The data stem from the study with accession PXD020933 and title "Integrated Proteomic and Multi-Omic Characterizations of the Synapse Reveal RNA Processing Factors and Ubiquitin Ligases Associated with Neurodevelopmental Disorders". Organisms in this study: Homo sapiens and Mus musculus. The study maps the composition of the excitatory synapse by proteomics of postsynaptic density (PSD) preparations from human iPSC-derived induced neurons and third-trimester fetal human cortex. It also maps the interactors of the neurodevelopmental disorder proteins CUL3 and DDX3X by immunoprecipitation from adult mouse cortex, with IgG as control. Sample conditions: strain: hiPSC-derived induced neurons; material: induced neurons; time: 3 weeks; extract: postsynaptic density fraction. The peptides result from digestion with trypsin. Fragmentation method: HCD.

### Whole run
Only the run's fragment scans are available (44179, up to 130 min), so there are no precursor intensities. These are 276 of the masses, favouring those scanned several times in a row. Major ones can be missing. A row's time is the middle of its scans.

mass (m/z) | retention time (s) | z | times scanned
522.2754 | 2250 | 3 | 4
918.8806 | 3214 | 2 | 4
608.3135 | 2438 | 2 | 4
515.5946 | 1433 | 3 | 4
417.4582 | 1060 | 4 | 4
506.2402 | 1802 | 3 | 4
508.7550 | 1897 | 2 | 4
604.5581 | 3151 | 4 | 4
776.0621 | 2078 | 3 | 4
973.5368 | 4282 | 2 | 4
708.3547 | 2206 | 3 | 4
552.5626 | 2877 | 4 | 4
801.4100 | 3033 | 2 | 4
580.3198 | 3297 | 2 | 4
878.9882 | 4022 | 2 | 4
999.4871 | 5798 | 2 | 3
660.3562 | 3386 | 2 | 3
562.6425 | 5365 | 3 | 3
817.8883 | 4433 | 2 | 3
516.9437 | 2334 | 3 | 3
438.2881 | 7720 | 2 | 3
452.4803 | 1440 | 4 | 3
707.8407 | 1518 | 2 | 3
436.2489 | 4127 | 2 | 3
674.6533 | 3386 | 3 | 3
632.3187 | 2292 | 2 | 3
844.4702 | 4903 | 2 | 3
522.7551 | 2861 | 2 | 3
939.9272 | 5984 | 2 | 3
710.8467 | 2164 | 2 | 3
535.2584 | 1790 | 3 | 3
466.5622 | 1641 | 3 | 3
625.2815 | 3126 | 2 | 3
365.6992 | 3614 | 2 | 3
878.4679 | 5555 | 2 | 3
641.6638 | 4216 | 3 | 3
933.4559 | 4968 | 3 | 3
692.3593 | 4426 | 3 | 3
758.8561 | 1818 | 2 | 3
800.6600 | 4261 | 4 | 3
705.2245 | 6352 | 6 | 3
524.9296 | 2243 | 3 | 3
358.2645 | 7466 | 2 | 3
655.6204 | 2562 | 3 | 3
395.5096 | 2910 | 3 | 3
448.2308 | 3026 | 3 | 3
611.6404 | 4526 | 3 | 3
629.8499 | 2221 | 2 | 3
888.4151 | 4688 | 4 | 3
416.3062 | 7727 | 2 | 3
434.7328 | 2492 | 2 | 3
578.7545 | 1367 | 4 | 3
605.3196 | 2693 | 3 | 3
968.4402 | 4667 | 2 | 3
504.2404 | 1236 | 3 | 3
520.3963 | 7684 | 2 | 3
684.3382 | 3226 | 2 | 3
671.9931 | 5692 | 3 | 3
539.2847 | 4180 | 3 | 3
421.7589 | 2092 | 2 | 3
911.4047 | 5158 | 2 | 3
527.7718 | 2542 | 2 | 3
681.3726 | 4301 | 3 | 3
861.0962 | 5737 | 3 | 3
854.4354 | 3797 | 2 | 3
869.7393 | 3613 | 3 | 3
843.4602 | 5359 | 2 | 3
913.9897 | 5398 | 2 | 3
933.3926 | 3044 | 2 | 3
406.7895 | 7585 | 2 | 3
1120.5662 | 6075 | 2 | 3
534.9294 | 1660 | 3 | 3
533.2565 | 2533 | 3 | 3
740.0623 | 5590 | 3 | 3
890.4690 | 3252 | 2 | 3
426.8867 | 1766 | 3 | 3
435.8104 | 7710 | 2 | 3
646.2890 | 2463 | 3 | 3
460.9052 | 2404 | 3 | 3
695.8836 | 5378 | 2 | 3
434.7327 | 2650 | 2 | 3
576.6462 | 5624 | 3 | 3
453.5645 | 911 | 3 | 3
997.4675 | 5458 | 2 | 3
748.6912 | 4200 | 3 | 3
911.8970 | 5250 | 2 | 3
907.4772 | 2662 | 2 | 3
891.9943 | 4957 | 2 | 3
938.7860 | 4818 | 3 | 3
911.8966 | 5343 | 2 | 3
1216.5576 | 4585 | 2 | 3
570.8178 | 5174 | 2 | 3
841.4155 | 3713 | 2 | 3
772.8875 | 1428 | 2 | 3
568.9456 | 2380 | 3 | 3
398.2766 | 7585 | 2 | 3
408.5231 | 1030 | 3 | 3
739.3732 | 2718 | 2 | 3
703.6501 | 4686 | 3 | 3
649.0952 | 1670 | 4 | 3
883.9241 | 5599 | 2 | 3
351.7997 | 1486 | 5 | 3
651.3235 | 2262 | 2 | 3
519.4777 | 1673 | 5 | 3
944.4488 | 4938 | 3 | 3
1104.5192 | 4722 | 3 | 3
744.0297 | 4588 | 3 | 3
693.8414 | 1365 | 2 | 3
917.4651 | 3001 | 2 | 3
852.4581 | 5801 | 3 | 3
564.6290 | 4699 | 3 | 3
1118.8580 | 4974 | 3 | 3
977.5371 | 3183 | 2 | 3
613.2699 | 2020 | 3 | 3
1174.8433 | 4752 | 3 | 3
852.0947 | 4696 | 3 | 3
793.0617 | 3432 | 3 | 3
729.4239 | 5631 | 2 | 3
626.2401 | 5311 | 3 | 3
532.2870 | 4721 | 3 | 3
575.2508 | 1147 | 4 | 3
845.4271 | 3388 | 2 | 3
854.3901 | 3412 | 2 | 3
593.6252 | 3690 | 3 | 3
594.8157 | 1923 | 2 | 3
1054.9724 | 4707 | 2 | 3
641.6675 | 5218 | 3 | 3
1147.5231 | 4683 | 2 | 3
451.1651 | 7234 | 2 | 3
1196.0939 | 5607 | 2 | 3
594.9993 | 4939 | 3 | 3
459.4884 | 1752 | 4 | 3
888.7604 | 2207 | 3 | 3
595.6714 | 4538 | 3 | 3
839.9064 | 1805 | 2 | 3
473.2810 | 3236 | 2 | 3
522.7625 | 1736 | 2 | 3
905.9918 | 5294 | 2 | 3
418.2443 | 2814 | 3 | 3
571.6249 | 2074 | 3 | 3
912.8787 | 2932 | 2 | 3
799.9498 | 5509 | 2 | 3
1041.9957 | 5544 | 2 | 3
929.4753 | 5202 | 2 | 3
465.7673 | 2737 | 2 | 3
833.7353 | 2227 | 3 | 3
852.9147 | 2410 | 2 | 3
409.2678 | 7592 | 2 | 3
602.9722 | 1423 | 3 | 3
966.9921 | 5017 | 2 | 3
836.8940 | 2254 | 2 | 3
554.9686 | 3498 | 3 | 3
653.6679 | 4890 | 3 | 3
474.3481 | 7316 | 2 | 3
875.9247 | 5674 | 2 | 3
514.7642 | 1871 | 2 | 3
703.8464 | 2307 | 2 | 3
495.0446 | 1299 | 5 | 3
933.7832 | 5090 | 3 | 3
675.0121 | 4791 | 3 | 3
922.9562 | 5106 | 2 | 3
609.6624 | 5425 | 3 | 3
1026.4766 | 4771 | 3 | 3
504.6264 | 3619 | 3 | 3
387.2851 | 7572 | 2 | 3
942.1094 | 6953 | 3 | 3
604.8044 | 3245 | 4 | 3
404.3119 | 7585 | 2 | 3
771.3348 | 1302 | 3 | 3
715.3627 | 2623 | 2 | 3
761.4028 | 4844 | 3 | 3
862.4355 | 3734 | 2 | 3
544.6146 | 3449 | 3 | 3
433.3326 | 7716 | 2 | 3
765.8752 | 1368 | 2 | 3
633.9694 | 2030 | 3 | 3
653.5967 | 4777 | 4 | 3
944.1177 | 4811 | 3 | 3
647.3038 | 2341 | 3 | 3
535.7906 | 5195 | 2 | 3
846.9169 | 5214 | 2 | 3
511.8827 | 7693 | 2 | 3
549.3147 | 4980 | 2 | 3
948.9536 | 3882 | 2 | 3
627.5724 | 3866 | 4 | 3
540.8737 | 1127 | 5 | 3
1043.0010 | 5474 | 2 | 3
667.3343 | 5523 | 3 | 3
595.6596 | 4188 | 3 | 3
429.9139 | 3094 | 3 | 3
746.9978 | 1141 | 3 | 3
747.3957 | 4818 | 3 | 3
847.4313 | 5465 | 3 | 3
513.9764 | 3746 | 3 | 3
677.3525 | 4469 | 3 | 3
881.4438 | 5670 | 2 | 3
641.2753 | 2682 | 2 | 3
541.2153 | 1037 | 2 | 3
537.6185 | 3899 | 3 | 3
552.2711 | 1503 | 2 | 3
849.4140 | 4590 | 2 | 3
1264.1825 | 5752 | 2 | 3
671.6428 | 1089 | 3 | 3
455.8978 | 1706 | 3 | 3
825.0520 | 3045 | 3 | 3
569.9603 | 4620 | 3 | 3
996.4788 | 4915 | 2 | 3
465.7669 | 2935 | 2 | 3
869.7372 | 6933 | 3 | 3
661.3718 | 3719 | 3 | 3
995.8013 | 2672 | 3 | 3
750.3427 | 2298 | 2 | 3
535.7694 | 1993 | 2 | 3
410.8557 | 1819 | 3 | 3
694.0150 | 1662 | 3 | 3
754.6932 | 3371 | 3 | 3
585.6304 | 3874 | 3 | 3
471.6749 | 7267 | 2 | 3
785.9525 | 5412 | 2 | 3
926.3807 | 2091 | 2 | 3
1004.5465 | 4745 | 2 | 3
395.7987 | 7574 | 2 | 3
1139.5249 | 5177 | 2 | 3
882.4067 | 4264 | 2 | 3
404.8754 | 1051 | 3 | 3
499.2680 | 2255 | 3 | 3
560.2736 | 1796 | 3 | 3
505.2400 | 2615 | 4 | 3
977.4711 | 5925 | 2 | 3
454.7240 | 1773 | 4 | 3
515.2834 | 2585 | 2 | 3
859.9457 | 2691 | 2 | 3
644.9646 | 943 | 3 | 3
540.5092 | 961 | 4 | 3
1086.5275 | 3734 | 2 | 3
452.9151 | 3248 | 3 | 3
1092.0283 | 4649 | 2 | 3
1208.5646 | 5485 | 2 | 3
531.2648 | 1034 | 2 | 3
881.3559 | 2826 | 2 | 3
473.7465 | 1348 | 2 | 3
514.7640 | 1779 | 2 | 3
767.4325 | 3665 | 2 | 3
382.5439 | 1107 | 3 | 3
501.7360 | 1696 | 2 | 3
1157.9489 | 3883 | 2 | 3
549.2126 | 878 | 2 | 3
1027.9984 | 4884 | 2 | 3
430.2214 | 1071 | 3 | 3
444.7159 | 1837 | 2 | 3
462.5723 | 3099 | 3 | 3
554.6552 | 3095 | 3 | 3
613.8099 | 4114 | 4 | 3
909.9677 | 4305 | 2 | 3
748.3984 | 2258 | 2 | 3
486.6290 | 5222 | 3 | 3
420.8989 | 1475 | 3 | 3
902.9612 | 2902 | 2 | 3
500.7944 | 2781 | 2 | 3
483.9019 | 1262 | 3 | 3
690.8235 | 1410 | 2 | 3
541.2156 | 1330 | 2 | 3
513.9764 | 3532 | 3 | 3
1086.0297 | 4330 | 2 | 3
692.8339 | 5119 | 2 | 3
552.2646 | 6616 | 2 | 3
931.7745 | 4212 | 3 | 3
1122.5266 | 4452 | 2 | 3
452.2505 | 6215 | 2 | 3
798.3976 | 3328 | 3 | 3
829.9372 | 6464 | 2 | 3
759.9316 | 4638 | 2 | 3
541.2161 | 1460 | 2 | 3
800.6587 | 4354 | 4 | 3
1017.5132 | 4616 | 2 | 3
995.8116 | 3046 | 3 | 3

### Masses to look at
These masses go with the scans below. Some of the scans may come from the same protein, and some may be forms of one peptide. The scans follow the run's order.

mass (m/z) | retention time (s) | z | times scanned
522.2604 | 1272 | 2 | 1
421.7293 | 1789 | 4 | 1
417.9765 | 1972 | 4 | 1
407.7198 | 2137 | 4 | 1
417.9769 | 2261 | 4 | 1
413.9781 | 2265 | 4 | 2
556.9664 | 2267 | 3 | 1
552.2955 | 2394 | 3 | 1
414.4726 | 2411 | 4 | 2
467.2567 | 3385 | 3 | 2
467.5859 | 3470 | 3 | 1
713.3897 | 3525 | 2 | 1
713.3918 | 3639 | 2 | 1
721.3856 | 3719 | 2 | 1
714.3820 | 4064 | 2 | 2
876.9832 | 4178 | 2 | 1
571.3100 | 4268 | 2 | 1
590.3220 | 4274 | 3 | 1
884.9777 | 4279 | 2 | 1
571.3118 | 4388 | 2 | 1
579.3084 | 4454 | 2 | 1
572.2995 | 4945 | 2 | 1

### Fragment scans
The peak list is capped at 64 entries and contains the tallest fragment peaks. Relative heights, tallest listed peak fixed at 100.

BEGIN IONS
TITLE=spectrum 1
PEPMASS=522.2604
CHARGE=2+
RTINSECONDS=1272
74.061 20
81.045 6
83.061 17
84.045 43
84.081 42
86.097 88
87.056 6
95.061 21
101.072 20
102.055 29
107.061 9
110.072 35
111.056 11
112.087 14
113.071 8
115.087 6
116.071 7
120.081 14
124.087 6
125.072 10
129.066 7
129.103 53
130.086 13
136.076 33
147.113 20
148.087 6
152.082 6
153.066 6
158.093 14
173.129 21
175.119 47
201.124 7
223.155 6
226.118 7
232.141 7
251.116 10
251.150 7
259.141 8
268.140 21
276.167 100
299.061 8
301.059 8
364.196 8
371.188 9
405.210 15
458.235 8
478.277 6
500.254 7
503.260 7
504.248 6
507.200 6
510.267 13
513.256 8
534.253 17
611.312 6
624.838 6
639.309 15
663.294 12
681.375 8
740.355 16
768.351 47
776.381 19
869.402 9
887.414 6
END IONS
Annotated peaks: 276.17 -> y2, 86.10 -> imm(L/I), 175.12 -> y1, 768.35 -> b6, 84.05 -> a1, 102.06 -> imm(E), 268.14 -> b2, 74.06 -> imm(T), 101.07 -> imm(Q), 776.38 -> y6, 534.25 -> y4, 740.36 -> a6, 639.31 -> b5, 405.21 -> y3, 158.09 -> y1-NH3, 112.09 -> imm(R-NH3), 510.27 -> b4, 663.29 -> y5, 251.12 -> b2-NH3, 869.40 -> b7, 458.24 -> y7-NH3++, 364.20 -> b3-NH3, 513.26 -> precursor-H2O++, 259.14 -> y2-NH3, 611.31 -> a5
Peptide call: [-17.0265]-QRLEEETR (99%)

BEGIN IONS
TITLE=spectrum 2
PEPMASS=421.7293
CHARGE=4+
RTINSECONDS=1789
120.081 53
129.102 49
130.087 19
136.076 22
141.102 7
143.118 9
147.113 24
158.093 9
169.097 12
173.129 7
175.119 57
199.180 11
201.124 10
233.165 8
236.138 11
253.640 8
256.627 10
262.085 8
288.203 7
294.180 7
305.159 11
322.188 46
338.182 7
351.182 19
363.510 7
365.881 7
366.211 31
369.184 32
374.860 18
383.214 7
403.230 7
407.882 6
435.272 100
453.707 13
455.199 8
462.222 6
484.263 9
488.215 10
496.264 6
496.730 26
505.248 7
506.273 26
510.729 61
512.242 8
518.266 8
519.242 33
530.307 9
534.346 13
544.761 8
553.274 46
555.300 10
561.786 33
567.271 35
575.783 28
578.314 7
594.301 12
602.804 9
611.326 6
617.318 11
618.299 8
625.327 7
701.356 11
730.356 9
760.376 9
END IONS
Annotated peaks: 435.27 -> y3, 510.73 -> b8-NH3++, 175.12 -> y1, 120.08 -> imm(F), 322.19 -> y2, 567.27 -> b9-NH3++, 519.24 -> b8++, 575.78 -> b9++, 534.35 -> y4, 453.71 -> b7-NH3++, 305.16 -> y2-NH3, 256.63 -> b4-NH3++, 158.09 -> y1-NH3, 512.24 -> b4-NH3, 625.33 -> b10++, 578.31 -> y9++, 462.22 -> b7++
Peptide call: KREDAEH[+57.0215]NLVLFR (65%)

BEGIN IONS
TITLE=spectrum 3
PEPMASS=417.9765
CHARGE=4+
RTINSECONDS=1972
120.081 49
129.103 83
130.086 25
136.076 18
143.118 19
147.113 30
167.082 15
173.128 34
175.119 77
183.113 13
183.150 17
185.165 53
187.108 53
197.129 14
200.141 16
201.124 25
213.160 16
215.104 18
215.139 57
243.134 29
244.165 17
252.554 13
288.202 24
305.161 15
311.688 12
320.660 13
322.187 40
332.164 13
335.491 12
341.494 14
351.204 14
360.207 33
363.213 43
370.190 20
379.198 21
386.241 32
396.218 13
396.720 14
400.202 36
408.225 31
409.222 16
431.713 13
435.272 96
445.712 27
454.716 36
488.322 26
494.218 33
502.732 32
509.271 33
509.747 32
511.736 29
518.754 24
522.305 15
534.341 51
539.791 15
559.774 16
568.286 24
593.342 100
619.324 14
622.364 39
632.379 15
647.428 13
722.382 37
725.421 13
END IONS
Annotated peaks: 435.27 -> y3, 175.12 -> y1, 534.34 -> y4, 120.08 -> imm(F), 322.19 -> y2, 454.72 -> b7++, 502.73 -> b8-H2O++, 511.74 -> b8++, 445.71 -> b7-H2O++, 143.12 -> a1, 305.16 -> y2-NH3, 341.49 -> b8+++, 647.43 -> y5
Peptide call: [+42.0106]-KREDAEHNLVLFR (35%)

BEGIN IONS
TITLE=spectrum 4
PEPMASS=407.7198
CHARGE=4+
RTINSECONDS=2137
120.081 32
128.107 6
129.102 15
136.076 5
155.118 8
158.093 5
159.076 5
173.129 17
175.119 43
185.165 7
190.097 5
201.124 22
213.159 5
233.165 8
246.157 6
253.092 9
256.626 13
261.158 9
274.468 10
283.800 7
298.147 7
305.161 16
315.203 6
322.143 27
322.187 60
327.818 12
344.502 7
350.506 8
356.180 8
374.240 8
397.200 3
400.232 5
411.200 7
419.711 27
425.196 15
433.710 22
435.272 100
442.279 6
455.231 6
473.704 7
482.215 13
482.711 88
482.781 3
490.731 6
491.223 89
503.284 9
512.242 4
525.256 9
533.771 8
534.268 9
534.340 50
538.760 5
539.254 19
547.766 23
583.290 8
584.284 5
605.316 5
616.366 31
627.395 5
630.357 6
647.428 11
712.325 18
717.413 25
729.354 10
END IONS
Annotated peaks: 435.27 -> y3, 491.22 -> b8++, 482.71 -> b8-NH3++, 322.19 -> y2, 534.34 -> y4, 175.12 -> y1, 120.08 -> imm(F), 547.77 -> b9++, 433.71 -> b7++, 539.25 -> b9-NH3++, 712.33 -> b6-NH3, 305.16 -> y2-NH3, 425.20 -> b7-NH3++, 482.22 -> b8-H2O++, 256.63 -> b4-NH3++, 327.82 -> b8+++, 647.43 -> y5, 729.35 -> b6, 253.09 -> internal HN[+0.9840], 261.16 -> internal LF, 233.17 -> internal LF-CO, 185.17 -> internal LV-CO, 158.09 -> y1-NH3, 538.76 -> b9-H2O++, 213.16 -> internal LV, 512.24 -> b4-NH3
Peptide call: KREDAEHN[+0.9840]LVLFR (98%)

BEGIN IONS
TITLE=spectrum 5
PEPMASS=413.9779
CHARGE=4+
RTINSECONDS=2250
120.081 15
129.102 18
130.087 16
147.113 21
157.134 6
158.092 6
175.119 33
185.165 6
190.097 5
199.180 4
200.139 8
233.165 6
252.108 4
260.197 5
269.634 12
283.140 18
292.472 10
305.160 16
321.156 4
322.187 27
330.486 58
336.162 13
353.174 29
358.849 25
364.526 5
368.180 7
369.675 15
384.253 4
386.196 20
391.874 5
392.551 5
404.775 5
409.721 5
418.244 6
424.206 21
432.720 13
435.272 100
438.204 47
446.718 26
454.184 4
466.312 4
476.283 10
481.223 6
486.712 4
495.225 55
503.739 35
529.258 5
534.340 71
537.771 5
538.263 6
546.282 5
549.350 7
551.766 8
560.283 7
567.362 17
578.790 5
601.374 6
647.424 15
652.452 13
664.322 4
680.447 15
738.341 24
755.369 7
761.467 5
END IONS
Relative to scan 4, the neutral mass is about 25.03 Da heavier. Shared peaks include scan 4's y1, y2, y3, y4 and y5. Shifted by that mass, divided by the ion's charge: that scan's b8++ to 503.74, b8+++ to 336.16, b9++ to 560.28.
Annotated peaks: 435.27 -> y3, 534.34 -> y4, 495.23 -> b8-NH3++, 438.20 -> b7-NH3++, 503.74 -> b8++, 175.12 -> y1, 322.19 -> y2, 446.72 -> b7++, 738.34 -> b6-NH3, 305.16 -> y2-NH3, 647.42 -> y5, 120.08 -> imm(F), 369.68 -> b6-NH3++, 336.16 -> b8+++, 269.63 -> b4-NH3++, 551.77 -> b9-NH3++, 755.37 -> b6, 560.28 -> b9++, 418.24 -> y3-NH3, 538.26 -> b4-NH3, 158.09 -> y1-NH3, 409.72 -> precursor-NH3++++, 761.47 -> y6, 252.11 -> internal HN
Peptide call: [+26.0157]-KREDAEHNLVLFR (55%)

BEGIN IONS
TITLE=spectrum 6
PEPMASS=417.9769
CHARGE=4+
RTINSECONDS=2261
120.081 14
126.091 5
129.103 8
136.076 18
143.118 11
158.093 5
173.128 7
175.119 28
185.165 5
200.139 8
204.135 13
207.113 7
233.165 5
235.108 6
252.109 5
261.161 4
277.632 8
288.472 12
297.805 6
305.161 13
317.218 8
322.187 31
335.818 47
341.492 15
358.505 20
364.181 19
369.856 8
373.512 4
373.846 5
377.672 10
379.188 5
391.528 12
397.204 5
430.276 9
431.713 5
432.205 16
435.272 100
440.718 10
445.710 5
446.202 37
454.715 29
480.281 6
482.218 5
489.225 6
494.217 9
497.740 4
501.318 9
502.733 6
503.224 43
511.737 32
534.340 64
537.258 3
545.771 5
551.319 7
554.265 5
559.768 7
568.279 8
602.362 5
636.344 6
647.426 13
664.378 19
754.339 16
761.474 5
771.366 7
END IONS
Compared with scan 4, this peptide measures about 41.03 Da heavier. The peaks in common include scan 4's y1, y2, y3, y4 and y5. Shifted by that mass, divided by the ion's charge: scan 4's b8++ to 511.74, b8+++ to 341.49, b9++ to 568.28.
Annotated peaks: 435.27 -> y3, 534.34 -> y4, 503.22 -> b8-NH3++, 446.20 -> b7-NH3++, 511.74 -> b8++, 322.19 -> y2, 454.72 -> b7++, 175.12 -> y1, 754.34 -> b6-NH3, 341.49 -> b8+++, 120.08 -> imm(F), 305.16 -> y2-NH3, 647.43 -> y5, 143.12 -> a1, 377.67 -> b6-NH3++, 277.63 -> b4-NH3++, 568.28 -> b9++, 771.37 -> b6, 559.77 -> b9-NH3++, 502.73 -> b8-H2O++, 158.09 -> y1-NH3, 445.71 -> b7-H2O++, 252.11 -> internal HN, 233.17 -> internal LF-CO, 761.47 -> y6, 379.19 -> b9+++, 261.16 -> internal LF
Peptide call: [+42.0106]-KREDAEHNLVLFR (55%)

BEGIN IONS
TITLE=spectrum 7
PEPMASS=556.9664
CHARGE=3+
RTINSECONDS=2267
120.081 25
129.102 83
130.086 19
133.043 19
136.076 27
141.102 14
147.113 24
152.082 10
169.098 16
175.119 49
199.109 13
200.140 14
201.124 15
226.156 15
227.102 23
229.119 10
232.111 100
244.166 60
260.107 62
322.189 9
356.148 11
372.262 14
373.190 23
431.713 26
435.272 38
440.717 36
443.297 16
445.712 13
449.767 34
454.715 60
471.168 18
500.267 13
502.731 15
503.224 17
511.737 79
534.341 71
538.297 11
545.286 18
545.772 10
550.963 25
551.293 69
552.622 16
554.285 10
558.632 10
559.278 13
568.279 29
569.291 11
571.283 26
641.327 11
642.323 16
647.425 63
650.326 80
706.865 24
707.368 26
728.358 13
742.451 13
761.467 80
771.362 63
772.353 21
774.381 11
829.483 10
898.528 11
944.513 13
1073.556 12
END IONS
Annotated peaks: -
Peptide call: no peptide assigned

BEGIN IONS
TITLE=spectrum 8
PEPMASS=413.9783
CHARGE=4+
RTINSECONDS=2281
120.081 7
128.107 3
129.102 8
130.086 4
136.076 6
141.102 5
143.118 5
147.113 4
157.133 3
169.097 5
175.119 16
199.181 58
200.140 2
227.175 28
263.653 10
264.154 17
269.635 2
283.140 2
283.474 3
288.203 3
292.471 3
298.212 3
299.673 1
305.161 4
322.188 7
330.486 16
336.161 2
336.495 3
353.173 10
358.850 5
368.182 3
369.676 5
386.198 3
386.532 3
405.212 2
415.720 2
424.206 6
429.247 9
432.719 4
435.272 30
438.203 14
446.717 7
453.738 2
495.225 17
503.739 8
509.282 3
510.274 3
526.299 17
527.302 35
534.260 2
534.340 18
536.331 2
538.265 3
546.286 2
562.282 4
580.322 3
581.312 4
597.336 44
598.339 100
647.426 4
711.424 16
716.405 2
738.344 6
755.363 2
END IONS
Annotated peaks: 435.27 -> y3, 534.34 -> y4, 495.23 -> b8-NH3++, 175.12 -> y1, 438.20 -> b7-NH3++, 503.74 -> b8++, 446.72 -> b7++, 322.19 -> y2, 120.08 -> imm(F), 738.34 -> b6-NH3, 369.68 -> b6-NH3++, 305.16 -> y2-NH3, 647.43 -> y5, 538.27 -> b4-NH3, 336.50 -> b8+++ isotope, 336.16 -> b8+++, 269.64 -> b4-NH3++, 755.36 -> b6, 405.21 -> y10+++
Peptide call: [+26.0157]-KREDAEHNLVLFR (25%)

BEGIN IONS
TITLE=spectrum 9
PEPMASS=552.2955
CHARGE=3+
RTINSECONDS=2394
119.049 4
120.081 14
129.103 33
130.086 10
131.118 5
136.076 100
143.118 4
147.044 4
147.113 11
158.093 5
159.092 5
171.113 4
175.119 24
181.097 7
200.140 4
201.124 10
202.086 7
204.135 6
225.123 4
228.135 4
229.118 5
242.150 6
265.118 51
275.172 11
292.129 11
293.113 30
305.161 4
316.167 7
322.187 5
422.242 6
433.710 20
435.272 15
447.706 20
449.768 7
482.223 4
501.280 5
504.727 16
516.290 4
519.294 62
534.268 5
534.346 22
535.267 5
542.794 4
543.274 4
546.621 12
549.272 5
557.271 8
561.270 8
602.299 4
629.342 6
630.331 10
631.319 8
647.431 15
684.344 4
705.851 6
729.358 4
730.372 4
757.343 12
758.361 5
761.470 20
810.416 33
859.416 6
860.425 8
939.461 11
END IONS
Annotated peaks: 129.10 -> a1, 175.12 -> y1, 534.35 -> y4, 447.71 -> b7++, 761.47 -> y6, 504.73 -> b8++, 435.27 -> y3, 647.43 -> y5, 120.08 -> imm(F), 546.62 -> precursor-NH3+++, 757.34 -> b6, 561.27 -> b9++, 557.27 -> b4, 449.77 -> y7++, 322.19 -> y2, 158.09 -> y1-NH3, 729.36 -> a6, 305.16 -> y2-NH3, 602.30 -> b10-NH3++
Peptide call: K[+27.9949]REDAEHNLVLFR (20%); else [+27.9949]-KREDAEHNLVLFR (10%)
Positional isomers that this scan does not fully resolve.

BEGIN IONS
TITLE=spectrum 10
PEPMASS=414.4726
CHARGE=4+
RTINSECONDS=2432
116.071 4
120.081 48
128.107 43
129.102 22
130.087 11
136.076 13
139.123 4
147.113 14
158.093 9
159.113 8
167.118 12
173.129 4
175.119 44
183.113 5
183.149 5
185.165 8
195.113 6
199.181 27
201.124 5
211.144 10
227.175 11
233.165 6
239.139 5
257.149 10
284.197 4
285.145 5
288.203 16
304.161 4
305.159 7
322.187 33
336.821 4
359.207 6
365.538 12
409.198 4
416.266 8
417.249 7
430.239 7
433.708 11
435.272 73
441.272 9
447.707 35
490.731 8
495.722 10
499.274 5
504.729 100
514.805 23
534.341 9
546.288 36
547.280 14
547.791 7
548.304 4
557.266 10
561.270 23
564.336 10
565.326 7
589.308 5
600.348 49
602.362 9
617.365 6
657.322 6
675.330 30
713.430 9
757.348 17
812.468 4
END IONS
Annotated peaks: 504.73 -> b8++, 435.27 -> y3, 120.08 -> imm(F), 175.12 -> y1, 447.71 -> b7++, 322.19 -> y2, 561.27 -> b9++, 129.10 -> a1, 757.35 -> b6, 557.27 -> b4, 495.72 -> b8-H2O++, 534.34 -> y4, 158.09 -> y1-NH3, 305.16 -> y2-NH3, 304.16 -> y10++++, 336.82 -> b8+++
Peptide call: [+27.9949]-KREDAEHNLVLFR (20%); else K[+27.9949]REDAEHNLVLFR (15%)
Positional isomers that this scan does not fully resolve.

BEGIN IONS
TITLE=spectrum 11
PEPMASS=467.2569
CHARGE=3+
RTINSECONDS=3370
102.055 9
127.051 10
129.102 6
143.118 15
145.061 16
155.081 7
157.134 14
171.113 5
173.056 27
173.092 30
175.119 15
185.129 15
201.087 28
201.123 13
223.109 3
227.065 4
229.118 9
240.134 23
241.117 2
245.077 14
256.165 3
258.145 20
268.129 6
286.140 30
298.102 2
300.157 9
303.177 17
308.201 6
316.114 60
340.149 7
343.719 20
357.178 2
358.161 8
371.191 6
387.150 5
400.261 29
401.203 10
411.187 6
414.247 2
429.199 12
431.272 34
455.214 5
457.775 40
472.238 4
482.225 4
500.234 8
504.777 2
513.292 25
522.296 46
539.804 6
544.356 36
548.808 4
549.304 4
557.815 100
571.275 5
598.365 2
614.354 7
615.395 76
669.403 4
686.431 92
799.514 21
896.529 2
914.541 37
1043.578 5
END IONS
Annotated peaks: 557.82 -> y10++, 686.43 -> y6, 615.40 -> y5, 316.11 -> internal AED, 522.30 -> y9++, 457.78 -> y8++, 914.54 -> y8, 544.36 -> y4, 431.27 -> y3, 286.14 -> b3, 173.09 -> internal AE-CO, 400.26 -> y7++, 201.09 -> internal AE, 173.06 -> b2, 513.29 -> y9-H2O++, 799.51 -> y7, 343.72 -> y6++, 258.15 -> a3, 303.18 -> y2, 145.06 -> a2, 143.12 -> internal GL-CO, 175.12 -> y1, 185.13 -> internal LA, 245.08 -> internal ED, 157.13 -> internal LA-CO, 201.12 -> internal DL-CO, 429.20 -> internal LAED, 229.12 -> internal DL, 300.16 -> internal DLA, 102.06 -> imm(E), 358.16 -> internal EDL, 614.35 -> y11++, 340.15 -> internal EDL-H2O, 371.19 -> internal GLAE, 268.13 -> b3-H2O, 308.20 -> y5++, 1043.58 -> y9, 171.11 -> internal GL, 227.07 -> internal ED-H2O, 669.40 -> y6-NH3, 548.81 -> y10-H2O++, 256.17 -> internal LAA, 414.25 -> y3-NH3, 357.18 -> b4, 598.37 -> y5-NH3, 298.10 -> internal AED-H2O, 896.53 -> y8-H2O
Peptide call: DGLAEDLAALKQR (99%)

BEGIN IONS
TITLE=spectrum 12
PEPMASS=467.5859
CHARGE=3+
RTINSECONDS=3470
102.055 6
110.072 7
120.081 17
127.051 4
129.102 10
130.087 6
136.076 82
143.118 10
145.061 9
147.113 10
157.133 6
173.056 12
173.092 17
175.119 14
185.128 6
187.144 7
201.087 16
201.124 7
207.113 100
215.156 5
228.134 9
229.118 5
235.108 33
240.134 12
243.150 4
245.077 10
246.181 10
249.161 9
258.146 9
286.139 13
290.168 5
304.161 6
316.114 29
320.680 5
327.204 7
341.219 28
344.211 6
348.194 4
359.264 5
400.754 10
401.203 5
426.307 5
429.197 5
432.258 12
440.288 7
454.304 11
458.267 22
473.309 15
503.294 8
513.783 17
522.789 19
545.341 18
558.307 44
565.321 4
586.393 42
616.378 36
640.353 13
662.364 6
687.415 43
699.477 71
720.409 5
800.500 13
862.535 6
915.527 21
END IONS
Against scan 11, the neutral mass is about 0.99 Da heavier. Shared peaks include scan 11's b2, b3 and y1. Shifted by that mass: that scan's y2 to 304.16, y3 to 432.26, y4 to 545.34, y5 to 616.38, y6 to 687.42.
Annotated peaks: 558.31 -> y10++, 687.42 -> y6, 616.38 -> y5, 316.11 -> internal AED, 458.27 -> y8++, 915.53 -> y8, 522.79 -> y9++, 545.34 -> y4, 513.78 -> y9-H2O++, 175.12 -> y1, 286.14 -> b3, 800.50 -> y7, 432.26 -> y3, 173.06 -> b2, 400.75 -> y7++, 258.15 -> a3, 145.06 -> a2, 344.21 -> y6++, 304.16 -> y2, 102.06 -> imm(E), 429.20 -> internal LAED
Peptide call: DGLAEDLAALKQ[+0.9840]R (99%)

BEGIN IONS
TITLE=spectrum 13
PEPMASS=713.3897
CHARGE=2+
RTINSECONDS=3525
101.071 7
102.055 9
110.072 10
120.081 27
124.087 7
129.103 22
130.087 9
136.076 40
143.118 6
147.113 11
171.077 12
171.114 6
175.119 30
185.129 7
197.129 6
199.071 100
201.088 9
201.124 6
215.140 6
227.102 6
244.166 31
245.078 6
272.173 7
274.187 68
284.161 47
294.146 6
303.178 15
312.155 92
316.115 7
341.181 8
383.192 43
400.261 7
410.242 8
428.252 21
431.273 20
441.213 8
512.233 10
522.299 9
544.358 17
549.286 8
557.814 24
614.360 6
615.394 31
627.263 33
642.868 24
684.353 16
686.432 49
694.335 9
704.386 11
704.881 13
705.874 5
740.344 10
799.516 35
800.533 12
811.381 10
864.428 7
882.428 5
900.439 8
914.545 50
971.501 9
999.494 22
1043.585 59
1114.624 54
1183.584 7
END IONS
Compared with scan 11, this peptide measures about 26.02 Da heavier. Recurring here: scan 11's y6, y7, y7++, y8, y9, y9++, y10++ and y11++. Moved by the same mass: scan 11's b2 to 199.07, b3 to 312.16, b4 to 383.19.
Annotated peaks: 199.07 -> b2, 312.16 -> b3, 1043.59 -> y9, 1114.62 -> y10, 914.55 -> y8, 686.43 -> y6, 284.16 -> a3, 383.19 -> b4, 799.52 -> y7, 627.26 -> b6, 615.39 -> y5, 175.12 -> y1, 557.81 -> y10++, 642.87 -> y12++, 431.27 -> y3, 544.36 -> y4, 303.18 -> y2, 704.88 -> precursor-NH3++, 171.08 -> a2, 704.39 -> precursor-H2O++, 512.23 -> b5, 740.34 -> b7, 811.38 -> b8, 522.30 -> y9++, 201.09 -> internal AE, 102.06 -> imm(E), 316.12 -> internal AED, 101.07 -> imm(Q), 400.26 -> y7++, 185.13 -> internal LA, 143.12 -> internal GL-CO, 614.36 -> y11++, 245.08 -> internal ED, 294.15 -> b3-H2O, 171.11 -> internal GL, 882.43 -> b9
Peptide call: [+26.0157]-DGLAEDLAALKQR (90%)

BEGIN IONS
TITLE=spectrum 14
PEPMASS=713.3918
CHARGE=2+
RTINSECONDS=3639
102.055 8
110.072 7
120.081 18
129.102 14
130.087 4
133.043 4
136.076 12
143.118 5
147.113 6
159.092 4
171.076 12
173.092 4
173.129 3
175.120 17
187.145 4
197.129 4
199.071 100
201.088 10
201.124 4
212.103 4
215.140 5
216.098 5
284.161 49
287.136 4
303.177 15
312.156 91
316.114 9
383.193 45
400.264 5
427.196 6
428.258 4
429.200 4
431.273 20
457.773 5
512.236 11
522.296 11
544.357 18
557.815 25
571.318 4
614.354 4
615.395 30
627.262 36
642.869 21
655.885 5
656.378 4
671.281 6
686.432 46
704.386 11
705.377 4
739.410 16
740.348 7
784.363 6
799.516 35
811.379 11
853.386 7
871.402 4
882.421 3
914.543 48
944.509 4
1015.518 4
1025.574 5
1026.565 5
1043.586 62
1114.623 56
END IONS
Same precursor as scan 13, but 2 min later. Recurring here: scan 13's y7++, y8, y9, y9++, y10, y10++, y11++ and y12++.
Annotated peaks: 199.07 -> b2, 312.16 -> b3, 1043.59 -> y9, 1114.62 -> y10, 284.16 -> a3, 914.54 -> y8, 686.43 -> y6, 383.19 -> b4, 627.26 -> b6, 799.52 -> y7, 615.40 -> y5, 557.82 -> y10++, 642.87 -> y12++, 431.27 -> y3, 544.36 -> y4, 175.12 -> y1, 303.18 -> y2, 171.08 -> a2, 512.24 -> b5, 522.30 -> y9++, 811.38 -> b8, 704.39 -> precursor-H2O++, 201.09 -> internal AE, 316.11 -> internal AED, 102.06 -> imm(E), 740.35 -> b7, 400.26 -> y7++, 457.77 -> y8++, 1025.57 -> y9-H2O, 1026.57 -> y9-NH3, 429.20 -> internal LAED, 173.09 -> internal AE-CO, 614.35 -> y11++, 882.42 -> b9
Peptide call: [+26.0157]-DGLAEDLAALKQR (90%)

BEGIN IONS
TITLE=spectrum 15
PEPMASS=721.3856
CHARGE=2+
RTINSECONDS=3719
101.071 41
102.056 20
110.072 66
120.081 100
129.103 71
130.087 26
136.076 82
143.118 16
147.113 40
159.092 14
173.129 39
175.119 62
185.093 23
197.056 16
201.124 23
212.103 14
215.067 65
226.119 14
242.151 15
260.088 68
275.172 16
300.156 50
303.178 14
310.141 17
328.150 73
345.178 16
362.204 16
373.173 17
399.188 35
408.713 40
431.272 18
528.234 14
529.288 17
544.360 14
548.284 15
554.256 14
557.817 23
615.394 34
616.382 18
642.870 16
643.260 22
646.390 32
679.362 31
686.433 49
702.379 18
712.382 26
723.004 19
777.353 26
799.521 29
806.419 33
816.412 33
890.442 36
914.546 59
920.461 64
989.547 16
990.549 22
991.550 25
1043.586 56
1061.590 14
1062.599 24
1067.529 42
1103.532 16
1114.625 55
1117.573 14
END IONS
Relative to scan 11, the neutral mass is about 42.01 Da heavier. The peaks in common include scan 11's y3, y4, y5, y6, y7, y8, y9 and y10++. Moved by the same mass: that scan's b2 to 215.07, b3 to 328.15, b4 to 399.19.
Annotated peaks: 328.15 -> b3, 215.07 -> b2, 175.12 -> y1, 914.55 -> y8, 1043.59 -> y9, 1114.63 -> y10, 300.16 -> a3, 686.43 -> y6, 101.07 -> imm(Q), 399.19 -> b4, 615.39 -> y5, 799.52 -> y7, 712.38 -> precursor-H2O++, 557.82 -> y10++, 643.26 -> b6, 102.06 -> imm(E), 431.27 -> y3, 310.14 -> b3-H2O, 197.06 -> b2-H2O, 642.87 -> y12++, 242.15 -> internal GLA, 544.36 -> y4, 303.18 -> y2, 528.23 -> b5
Peptide call: [+42.0106]-DGLAEDLAALKQR (85%)

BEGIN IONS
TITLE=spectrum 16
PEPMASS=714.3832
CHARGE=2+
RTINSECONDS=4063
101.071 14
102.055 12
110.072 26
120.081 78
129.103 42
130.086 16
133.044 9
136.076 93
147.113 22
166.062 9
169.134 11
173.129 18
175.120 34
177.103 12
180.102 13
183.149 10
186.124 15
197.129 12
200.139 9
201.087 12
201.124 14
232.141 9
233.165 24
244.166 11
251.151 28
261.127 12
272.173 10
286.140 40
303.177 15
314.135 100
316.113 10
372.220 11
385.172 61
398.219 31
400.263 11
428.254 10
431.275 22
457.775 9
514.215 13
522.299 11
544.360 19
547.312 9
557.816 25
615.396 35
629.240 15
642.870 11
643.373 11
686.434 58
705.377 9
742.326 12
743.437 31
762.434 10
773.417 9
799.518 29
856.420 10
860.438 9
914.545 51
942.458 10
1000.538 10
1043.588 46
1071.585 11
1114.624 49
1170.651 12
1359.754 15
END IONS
Against scan 11, this peptide measures about 28.00 Da heavier. The peaks in common include that scan's y6, y7, y7++, y8, y8++, y9, y9++ and y10++. Moved by the same mass: that scan's b3 to 314.14, b4 to 385.17.
Annotated peaks: 314.14 -> b3, 385.17 -> b4, 686.43 -> y6, 914.55 -> y8, 1114.62 -> y10, 1043.59 -> y9, 286.14 -> a3, 615.40 -> y5, 175.12 -> y1, 799.52 -> y7, 557.82 -> y10++, 431.28 -> y3, 544.36 -> y4, 303.18 -> y2, 629.24 -> b6, 101.07 -> imm(Q), 514.22 -> b5, 102.06 -> imm(E), 742.33 -> b7, 201.09 -> internal AE, 400.26 -> y7++, 643.37 -> y12++ isotope, 522.30 -> y9++, 642.87 -> y12++, 316.11 -> internal AED, 457.78 -> y8++, 705.38 -> precursor-H2O++
Peptide call: [+27.9949]-DGLAEDLAALKQR (90%)

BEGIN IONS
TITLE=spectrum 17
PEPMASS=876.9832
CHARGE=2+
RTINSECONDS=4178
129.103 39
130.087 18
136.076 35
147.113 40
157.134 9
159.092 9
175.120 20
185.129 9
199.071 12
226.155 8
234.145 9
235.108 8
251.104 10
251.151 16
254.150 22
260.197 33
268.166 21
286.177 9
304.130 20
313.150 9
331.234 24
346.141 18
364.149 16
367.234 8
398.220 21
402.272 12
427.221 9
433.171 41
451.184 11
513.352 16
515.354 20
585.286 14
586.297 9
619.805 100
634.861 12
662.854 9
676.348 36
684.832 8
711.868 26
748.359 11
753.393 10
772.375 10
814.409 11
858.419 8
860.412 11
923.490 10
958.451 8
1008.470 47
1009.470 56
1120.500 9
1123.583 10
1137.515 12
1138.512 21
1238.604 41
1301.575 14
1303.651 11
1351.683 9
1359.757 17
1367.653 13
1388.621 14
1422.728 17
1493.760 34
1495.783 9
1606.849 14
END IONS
Annotated peaks: 619.81 -> b11++, 1238.60 -> b11, 147.11 -> y1, 129.10 -> y1-H2O, 676.35 -> b12++, 1493.76 -> b14, 260.20 -> y2, 711.87 -> b13++, 331.23 -> y3, 254.15 -> b2, 515.35 -> y5, 130.09 -> y1-NH3, 1422.73 -> b13, 1606.85 -> b15, 402.27 -> y4, 753.39 -> b6, 923.49 -> b8, 1123.58 -> b10, 1351.68 -> b12, 185.13 -> internal LA, 157.13 -> internal LA-CO, 226.16 -> a2
Peptide call: [+26.0157]-VQVERDGLAEDLAALK (75%)

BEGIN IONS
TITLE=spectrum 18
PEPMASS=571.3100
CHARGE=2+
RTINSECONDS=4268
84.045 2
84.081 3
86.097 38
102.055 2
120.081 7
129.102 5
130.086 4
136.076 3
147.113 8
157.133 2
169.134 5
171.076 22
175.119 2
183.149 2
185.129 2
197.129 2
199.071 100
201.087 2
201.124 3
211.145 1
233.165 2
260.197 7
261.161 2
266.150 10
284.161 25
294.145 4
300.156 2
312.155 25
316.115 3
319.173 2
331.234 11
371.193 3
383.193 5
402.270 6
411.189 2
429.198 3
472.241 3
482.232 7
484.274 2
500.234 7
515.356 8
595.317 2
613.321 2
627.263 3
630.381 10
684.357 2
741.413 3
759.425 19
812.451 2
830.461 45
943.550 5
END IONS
Relative to scan 13, this peptide measures about 284.16 Da lighter. The peaks in common include scan 13's b2, b3, b4 and b6. Moved by the same mass: that scan's y3 to 147.11 (y1 here), y4 to 260.20 (y2 here), y5 to 331.23 (y3 here), y6 to 402.27 (y4 here), y7 to 515.36 (y5 here).
Annotated peaks: 199.07 -> b2, 830.46 -> y8, 86.10 -> imm(L/I), 312.16 -> b3, 284.16 -> a3, 171.08 -> a2, 759.43 -> y7, 331.23 -> y3, 630.38 -> y6, 515.36 -> y5, 147.11 -> y1, 260.20 -> y2, 402.27 -> y4, 129.10 -> y1-H2O, 383.19 -> b4, 943.55 -> y9, 294.15 -> b3-H2O, 130.09 -> y1-NH3, 84.08 -> imm(K-NH3), 371.19 -> internal GLAE, 429.20 -> internal LAED, 316.12 -> internal AED, 741.41 -> y7-H2O, 627.26 -> b6, 300.16 -> internal DLA, 185.13 -> internal LA, 201.09 -> internal AE, 157.13 -> internal LA-CO, 102.06 -> imm(E), 84.05 -> imm(E-H2O), 812.45 -> y8-H2O
Peptide call: [+26.0157]-DGLAEDLAALK (80%)

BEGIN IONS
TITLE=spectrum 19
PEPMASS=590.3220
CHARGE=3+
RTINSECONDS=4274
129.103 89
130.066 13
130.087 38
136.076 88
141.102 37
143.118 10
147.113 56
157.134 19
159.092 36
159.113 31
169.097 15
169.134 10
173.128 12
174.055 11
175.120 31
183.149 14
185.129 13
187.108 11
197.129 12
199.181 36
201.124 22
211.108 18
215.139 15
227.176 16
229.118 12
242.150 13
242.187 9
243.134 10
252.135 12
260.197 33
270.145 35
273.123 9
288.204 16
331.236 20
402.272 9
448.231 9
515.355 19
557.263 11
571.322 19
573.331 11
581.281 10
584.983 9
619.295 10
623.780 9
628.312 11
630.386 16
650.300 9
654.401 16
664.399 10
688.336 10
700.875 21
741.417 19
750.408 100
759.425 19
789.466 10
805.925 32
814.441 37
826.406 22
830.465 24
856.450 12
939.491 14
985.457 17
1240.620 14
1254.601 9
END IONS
Annotated peaks: 750.41 -> y14++, 129.10 -> y1-H2O, 147.11 -> y1, 130.09 -> y1-NH3, 814.44 -> y15++, 270.15 -> b2, 260.20 -> y2, 805.93 -> y15-NH3++, 830.47 -> y8, 826.41 -> b7, 201.12 -> internal VE-CO, 700.88 -> y13++, 331.24 -> y3, 759.43 -> y7, 157.13 -> internal LA-CO, 741.42 -> y7-H2O, 515.36 -> y5, 211.11 -> internal VE-H2O, 630.39 -> y6, 939.49 -> b8, 185.13 -> internal LA, 242.15 -> a2, 229.12 -> internal VE, 252.14 -> b2-H2O, 619.30 -> b11-NH3++, 242.19 -> y2-H2O, 402.27 -> y4, 1254.60 -> b11
Peptide call: [+42.0106]-VQVERDGLAEDLAALK (85%)

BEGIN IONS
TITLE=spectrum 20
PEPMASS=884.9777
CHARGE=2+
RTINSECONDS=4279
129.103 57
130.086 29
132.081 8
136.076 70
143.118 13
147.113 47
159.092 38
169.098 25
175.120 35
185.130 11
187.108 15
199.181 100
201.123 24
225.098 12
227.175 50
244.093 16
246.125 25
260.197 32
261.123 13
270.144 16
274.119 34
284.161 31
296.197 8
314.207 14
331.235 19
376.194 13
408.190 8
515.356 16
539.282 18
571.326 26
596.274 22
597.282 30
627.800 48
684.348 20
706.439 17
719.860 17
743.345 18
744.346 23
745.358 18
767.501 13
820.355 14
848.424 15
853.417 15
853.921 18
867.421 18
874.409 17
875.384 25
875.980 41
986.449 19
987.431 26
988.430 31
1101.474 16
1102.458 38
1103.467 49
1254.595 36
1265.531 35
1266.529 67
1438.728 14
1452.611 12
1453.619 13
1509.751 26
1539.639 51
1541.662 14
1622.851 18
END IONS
Annotated peaks: 129.10 -> y1-H2O, 627.80 -> b11++, 147.11 -> y1, 875.98 -> precursor-H2O++, 1254.60 -> b11, 260.20 -> y2, 130.09 -> y1-NH3, 1509.75 -> b14, 684.35 -> b12++, 331.24 -> y3, 1622.85 -> b15, 719.86 -> b13++, 515.36 -> y5, 270.14 -> b2, 1438.73 -> b13, 314.21 -> y3-NH3
Peptide call: [+42.0106]-VQVERDGLAEDLAALK (35%)

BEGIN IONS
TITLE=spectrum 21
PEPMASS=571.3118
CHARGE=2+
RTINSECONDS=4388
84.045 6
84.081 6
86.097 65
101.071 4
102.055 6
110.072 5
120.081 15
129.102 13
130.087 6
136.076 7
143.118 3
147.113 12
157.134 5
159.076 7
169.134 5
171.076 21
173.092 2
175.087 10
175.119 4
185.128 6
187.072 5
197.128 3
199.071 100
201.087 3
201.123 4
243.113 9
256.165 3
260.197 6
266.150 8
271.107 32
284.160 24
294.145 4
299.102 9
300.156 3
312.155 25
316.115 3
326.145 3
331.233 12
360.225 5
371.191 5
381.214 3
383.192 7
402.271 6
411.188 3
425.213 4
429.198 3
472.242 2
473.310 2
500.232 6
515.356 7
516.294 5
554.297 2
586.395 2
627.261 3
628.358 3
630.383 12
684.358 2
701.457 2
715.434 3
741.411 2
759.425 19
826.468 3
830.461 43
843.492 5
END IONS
Compared with scan 13, the neutral mass is about 284.16 Da lighter. The peaks in common include that scan's b2, b3, b4 and b6. Moved by the same mass: scan 13's y3 to 147.11 (y1 here), y4 to 260.20 (y2 here), y5 to 331.23 (y3 here), y6 to 402.27 (y4 here), y7 to 515.36 (y5 here).
Annotated peaks: 199.07 -> b2, 86.10 -> imm(L/I), 830.46 -> y8, 312.16 -> b3, 284.16 -> a3, 171.08 -> a2, 759.43 -> y7, 129.10 -> y1-H2O, 630.38 -> y6, 331.23 -> y3, 147.11 -> y1, 515.36 -> y5, 383.19 -> b4, 260.20 -> y2, 130.09 -> y1-NH3, 84.05 -> imm(E-H2O), 185.13 -> internal LA, 84.08 -> imm(K-NH3), 102.06 -> imm(E), 402.27 -> y4, 157.13 -> internal LA-CO, 371.19 -> internal GLAE, 294.15 -> b3-H2O, 300.16 -> internal DLA, 316.12 -> internal AED, 201.09 -> internal AE, 256.17 -> internal LAA, 429.20 -> internal LAED, 627.26 -> b6, 173.09 -> internal AE-CO, 741.41 -> y7-H2O
Peptide call: [+26.0157]-DGLAEDLAALK (85%)

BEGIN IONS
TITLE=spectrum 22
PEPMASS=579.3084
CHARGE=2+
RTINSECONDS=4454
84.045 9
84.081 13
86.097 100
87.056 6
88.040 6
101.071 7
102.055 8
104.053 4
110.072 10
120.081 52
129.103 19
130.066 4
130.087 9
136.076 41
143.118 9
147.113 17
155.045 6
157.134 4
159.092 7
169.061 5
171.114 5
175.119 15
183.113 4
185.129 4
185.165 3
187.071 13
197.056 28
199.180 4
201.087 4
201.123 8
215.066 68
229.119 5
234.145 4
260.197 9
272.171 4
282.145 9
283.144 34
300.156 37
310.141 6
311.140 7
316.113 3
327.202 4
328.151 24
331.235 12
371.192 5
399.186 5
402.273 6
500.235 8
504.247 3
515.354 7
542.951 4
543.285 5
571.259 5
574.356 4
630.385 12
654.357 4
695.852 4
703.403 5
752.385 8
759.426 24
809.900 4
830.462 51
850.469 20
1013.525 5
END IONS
Compared with scan 15, this peptide measures about 284.15 Da lighter. Shared peaks include that scan's b2, b3 and b4. Moved by the same mass: scan 15's y3 to 147.11 (y1 here), y5 to 331.24 (y3 here), y6 to 402.27 (y4 here), y7 to 515.35 (y5 here), y8 to 630.39 (y6 here).
Annotated peaks: 86.10 -> imm(L/I), 215.07 -> b2, 830.46 -> y8, 300.16 -> a3, 197.06 -> b2-H2O, 759.43 -> y7, 328.15 -> b3, 129.10 -> y1-H2O, 147.11 -> y1, 187.07 -> a2, 84.08 -> imm(K-NH3), 331.24 -> y3, 630.39 -> y6, 260.20 -> y2, 130.09 -> y1-NH3, 84.05 -> imm(E-H2O), 143.12 -> internal GL-CO, 102.06 -> imm(E), 201.12 -> internal DL-CO, 515.35 -> y5, 402.27 -> y4, 88.04 -> imm(D), 310.14 -> b3-H2O, 171.11 -> internal GL, 229.12 -> internal DL, 399.19 -> b4, 371.19 -> a4, 157.13 -> internal LA-CO, 185.13 -> internal LA, 201.09 -> internal AE, 316.11 -> internal AED
Peptide call: [+42.0106]-DGLAEDLAALK (65%)

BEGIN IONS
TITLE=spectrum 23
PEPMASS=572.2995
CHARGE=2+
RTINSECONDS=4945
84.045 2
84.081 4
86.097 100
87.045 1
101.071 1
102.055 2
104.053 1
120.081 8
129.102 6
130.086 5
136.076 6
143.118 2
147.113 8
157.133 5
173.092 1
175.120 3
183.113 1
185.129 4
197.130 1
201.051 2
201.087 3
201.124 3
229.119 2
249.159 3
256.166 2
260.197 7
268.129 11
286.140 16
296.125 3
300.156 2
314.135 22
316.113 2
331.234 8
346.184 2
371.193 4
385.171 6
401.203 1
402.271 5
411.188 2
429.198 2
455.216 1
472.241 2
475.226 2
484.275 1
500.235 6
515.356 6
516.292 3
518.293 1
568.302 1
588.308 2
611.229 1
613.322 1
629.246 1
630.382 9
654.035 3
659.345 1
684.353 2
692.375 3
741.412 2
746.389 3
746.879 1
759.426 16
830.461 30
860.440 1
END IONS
Compared with scan 16, the neutral mass is about 284.17 Da lighter. Shared peaks include scan 16's b3, b4 and b6. Moved by the same mass: scan 16's y3 to 147.11 (y1 here), y4 to 260.20 (y2 here), y5 to 331.23 (y3 here), y6 to 402.27 (y4 here), y7 to 515.36 (y5 here).
Annotated peaks: 86.10 -> imm(L/I), 830.46 -> y8, 314.14 -> b3, 759.43 -> y7, 286.14 -> a3, 630.38 -> y6, 331.23 -> y3, 147.11 -> y1, 260.20 -> y2, 385.17 -> b4, 129.10 -> y1-H2O, 515.36 -> y5, 402.27 -> y4, 157.13 -> internal LA-CO, 130.09 -> y1-NH3, 185.13 -> internal LA, 84.08 -> imm(K-NH3), 371.19 -> internal GLAE, 296.13 -> b3-H2O, 201.09 -> internal AE, 201.12 -> internal DL-CO, 201.05 -> b2, 316.11 -> internal AED, 429.20 -> internal LAED, 84.05 -> imm(E-H2O), 229.12 -> internal DL, 741.41 -> y7-H2O, 300.16 -> internal DLA, 102.06 -> imm(E), 256.17 -> internal LAA, 611.23 -> b6-H2O, 173.09 -> internal AE-CO, 629.25 -> b6
Peptide call: [+27.9949]-DGLAEDLAALK (85%)

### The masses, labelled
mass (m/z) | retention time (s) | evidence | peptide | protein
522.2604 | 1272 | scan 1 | [-17.0265]-QRLEEETR | PRPH
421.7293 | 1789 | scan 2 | KREDAEH[+57.0215]NLVLFR (uncertain) | PRPH, if the peptide is right
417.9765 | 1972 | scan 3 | [+42.0106]-KREDAEHNLVLFR (only a guess) | PRPH, if the peptide is right
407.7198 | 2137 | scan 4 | KREDAEHN[+0.9840]LVLFR | PRPH
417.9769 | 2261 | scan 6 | [+42.0106]-KREDAEHNLVLFR (uncertain) | PRPH, if the peptide is right
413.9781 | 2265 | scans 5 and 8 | [+26.0157]-KREDAEHNLVLFR (uncertain) | PRPH, if the peptide is right
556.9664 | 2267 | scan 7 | unknown | -
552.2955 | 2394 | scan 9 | K[+27.9949]REDAEHNLVLFR (only a guess) | PRPH, if the peptide is right
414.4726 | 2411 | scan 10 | [+27.9949]-KREDAEHNLVLFR (only a guess) | PRPH, if the peptide is right
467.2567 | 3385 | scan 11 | DGLAEDLAALKQR | PRPH
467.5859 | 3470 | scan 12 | DGLAEDLAALKQ[+0.9840]R | PRPH
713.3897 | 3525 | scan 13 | [+26.0157]-DGLAEDLAALKQR | PRPH
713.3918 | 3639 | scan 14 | [+26.0157]-DGLAEDLAALKQR | PRPH
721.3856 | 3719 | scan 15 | [+42.0106]-DGLAEDLAALKQR | PRPH
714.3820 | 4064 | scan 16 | [+27.9949]-DGLAEDLAALKQR | PRPH
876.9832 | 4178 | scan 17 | [+26.0157]-VQVERDGLAEDLAALK (uncertain) | PRPH, if the peptide is right
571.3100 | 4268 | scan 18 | [+26.0157]-DGLAEDLAALK (uncertain) | PRPH, if the peptide is right
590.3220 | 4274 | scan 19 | [+42.0106]-VQVERDGLAEDLAALK | PRPH
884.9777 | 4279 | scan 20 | [+42.0106]-VQVERDGLAEDLAALK (only a guess) | PRPH, if the peptide is right
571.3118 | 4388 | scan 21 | [+26.0157]-DGLAEDLAALK | PRPH
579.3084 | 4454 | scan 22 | [+42.0106]-DGLAEDLAALK (uncertain) | PRPH, if the peptide is right
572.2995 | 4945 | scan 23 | [+27.9949]-DGLAEDLAALK | PRPH

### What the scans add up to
- Scans 1, 4, 11, 12, 13, 14, 15, 16, 19, 21 and 23: 5 peptides of Peripherin (PRPH, P41219). These scans cover residues 165-201 of its 470 residues. Scans 2, 3, 5, 6, 8, 9, 10, 17, 18, 20 and 22 may belong here too.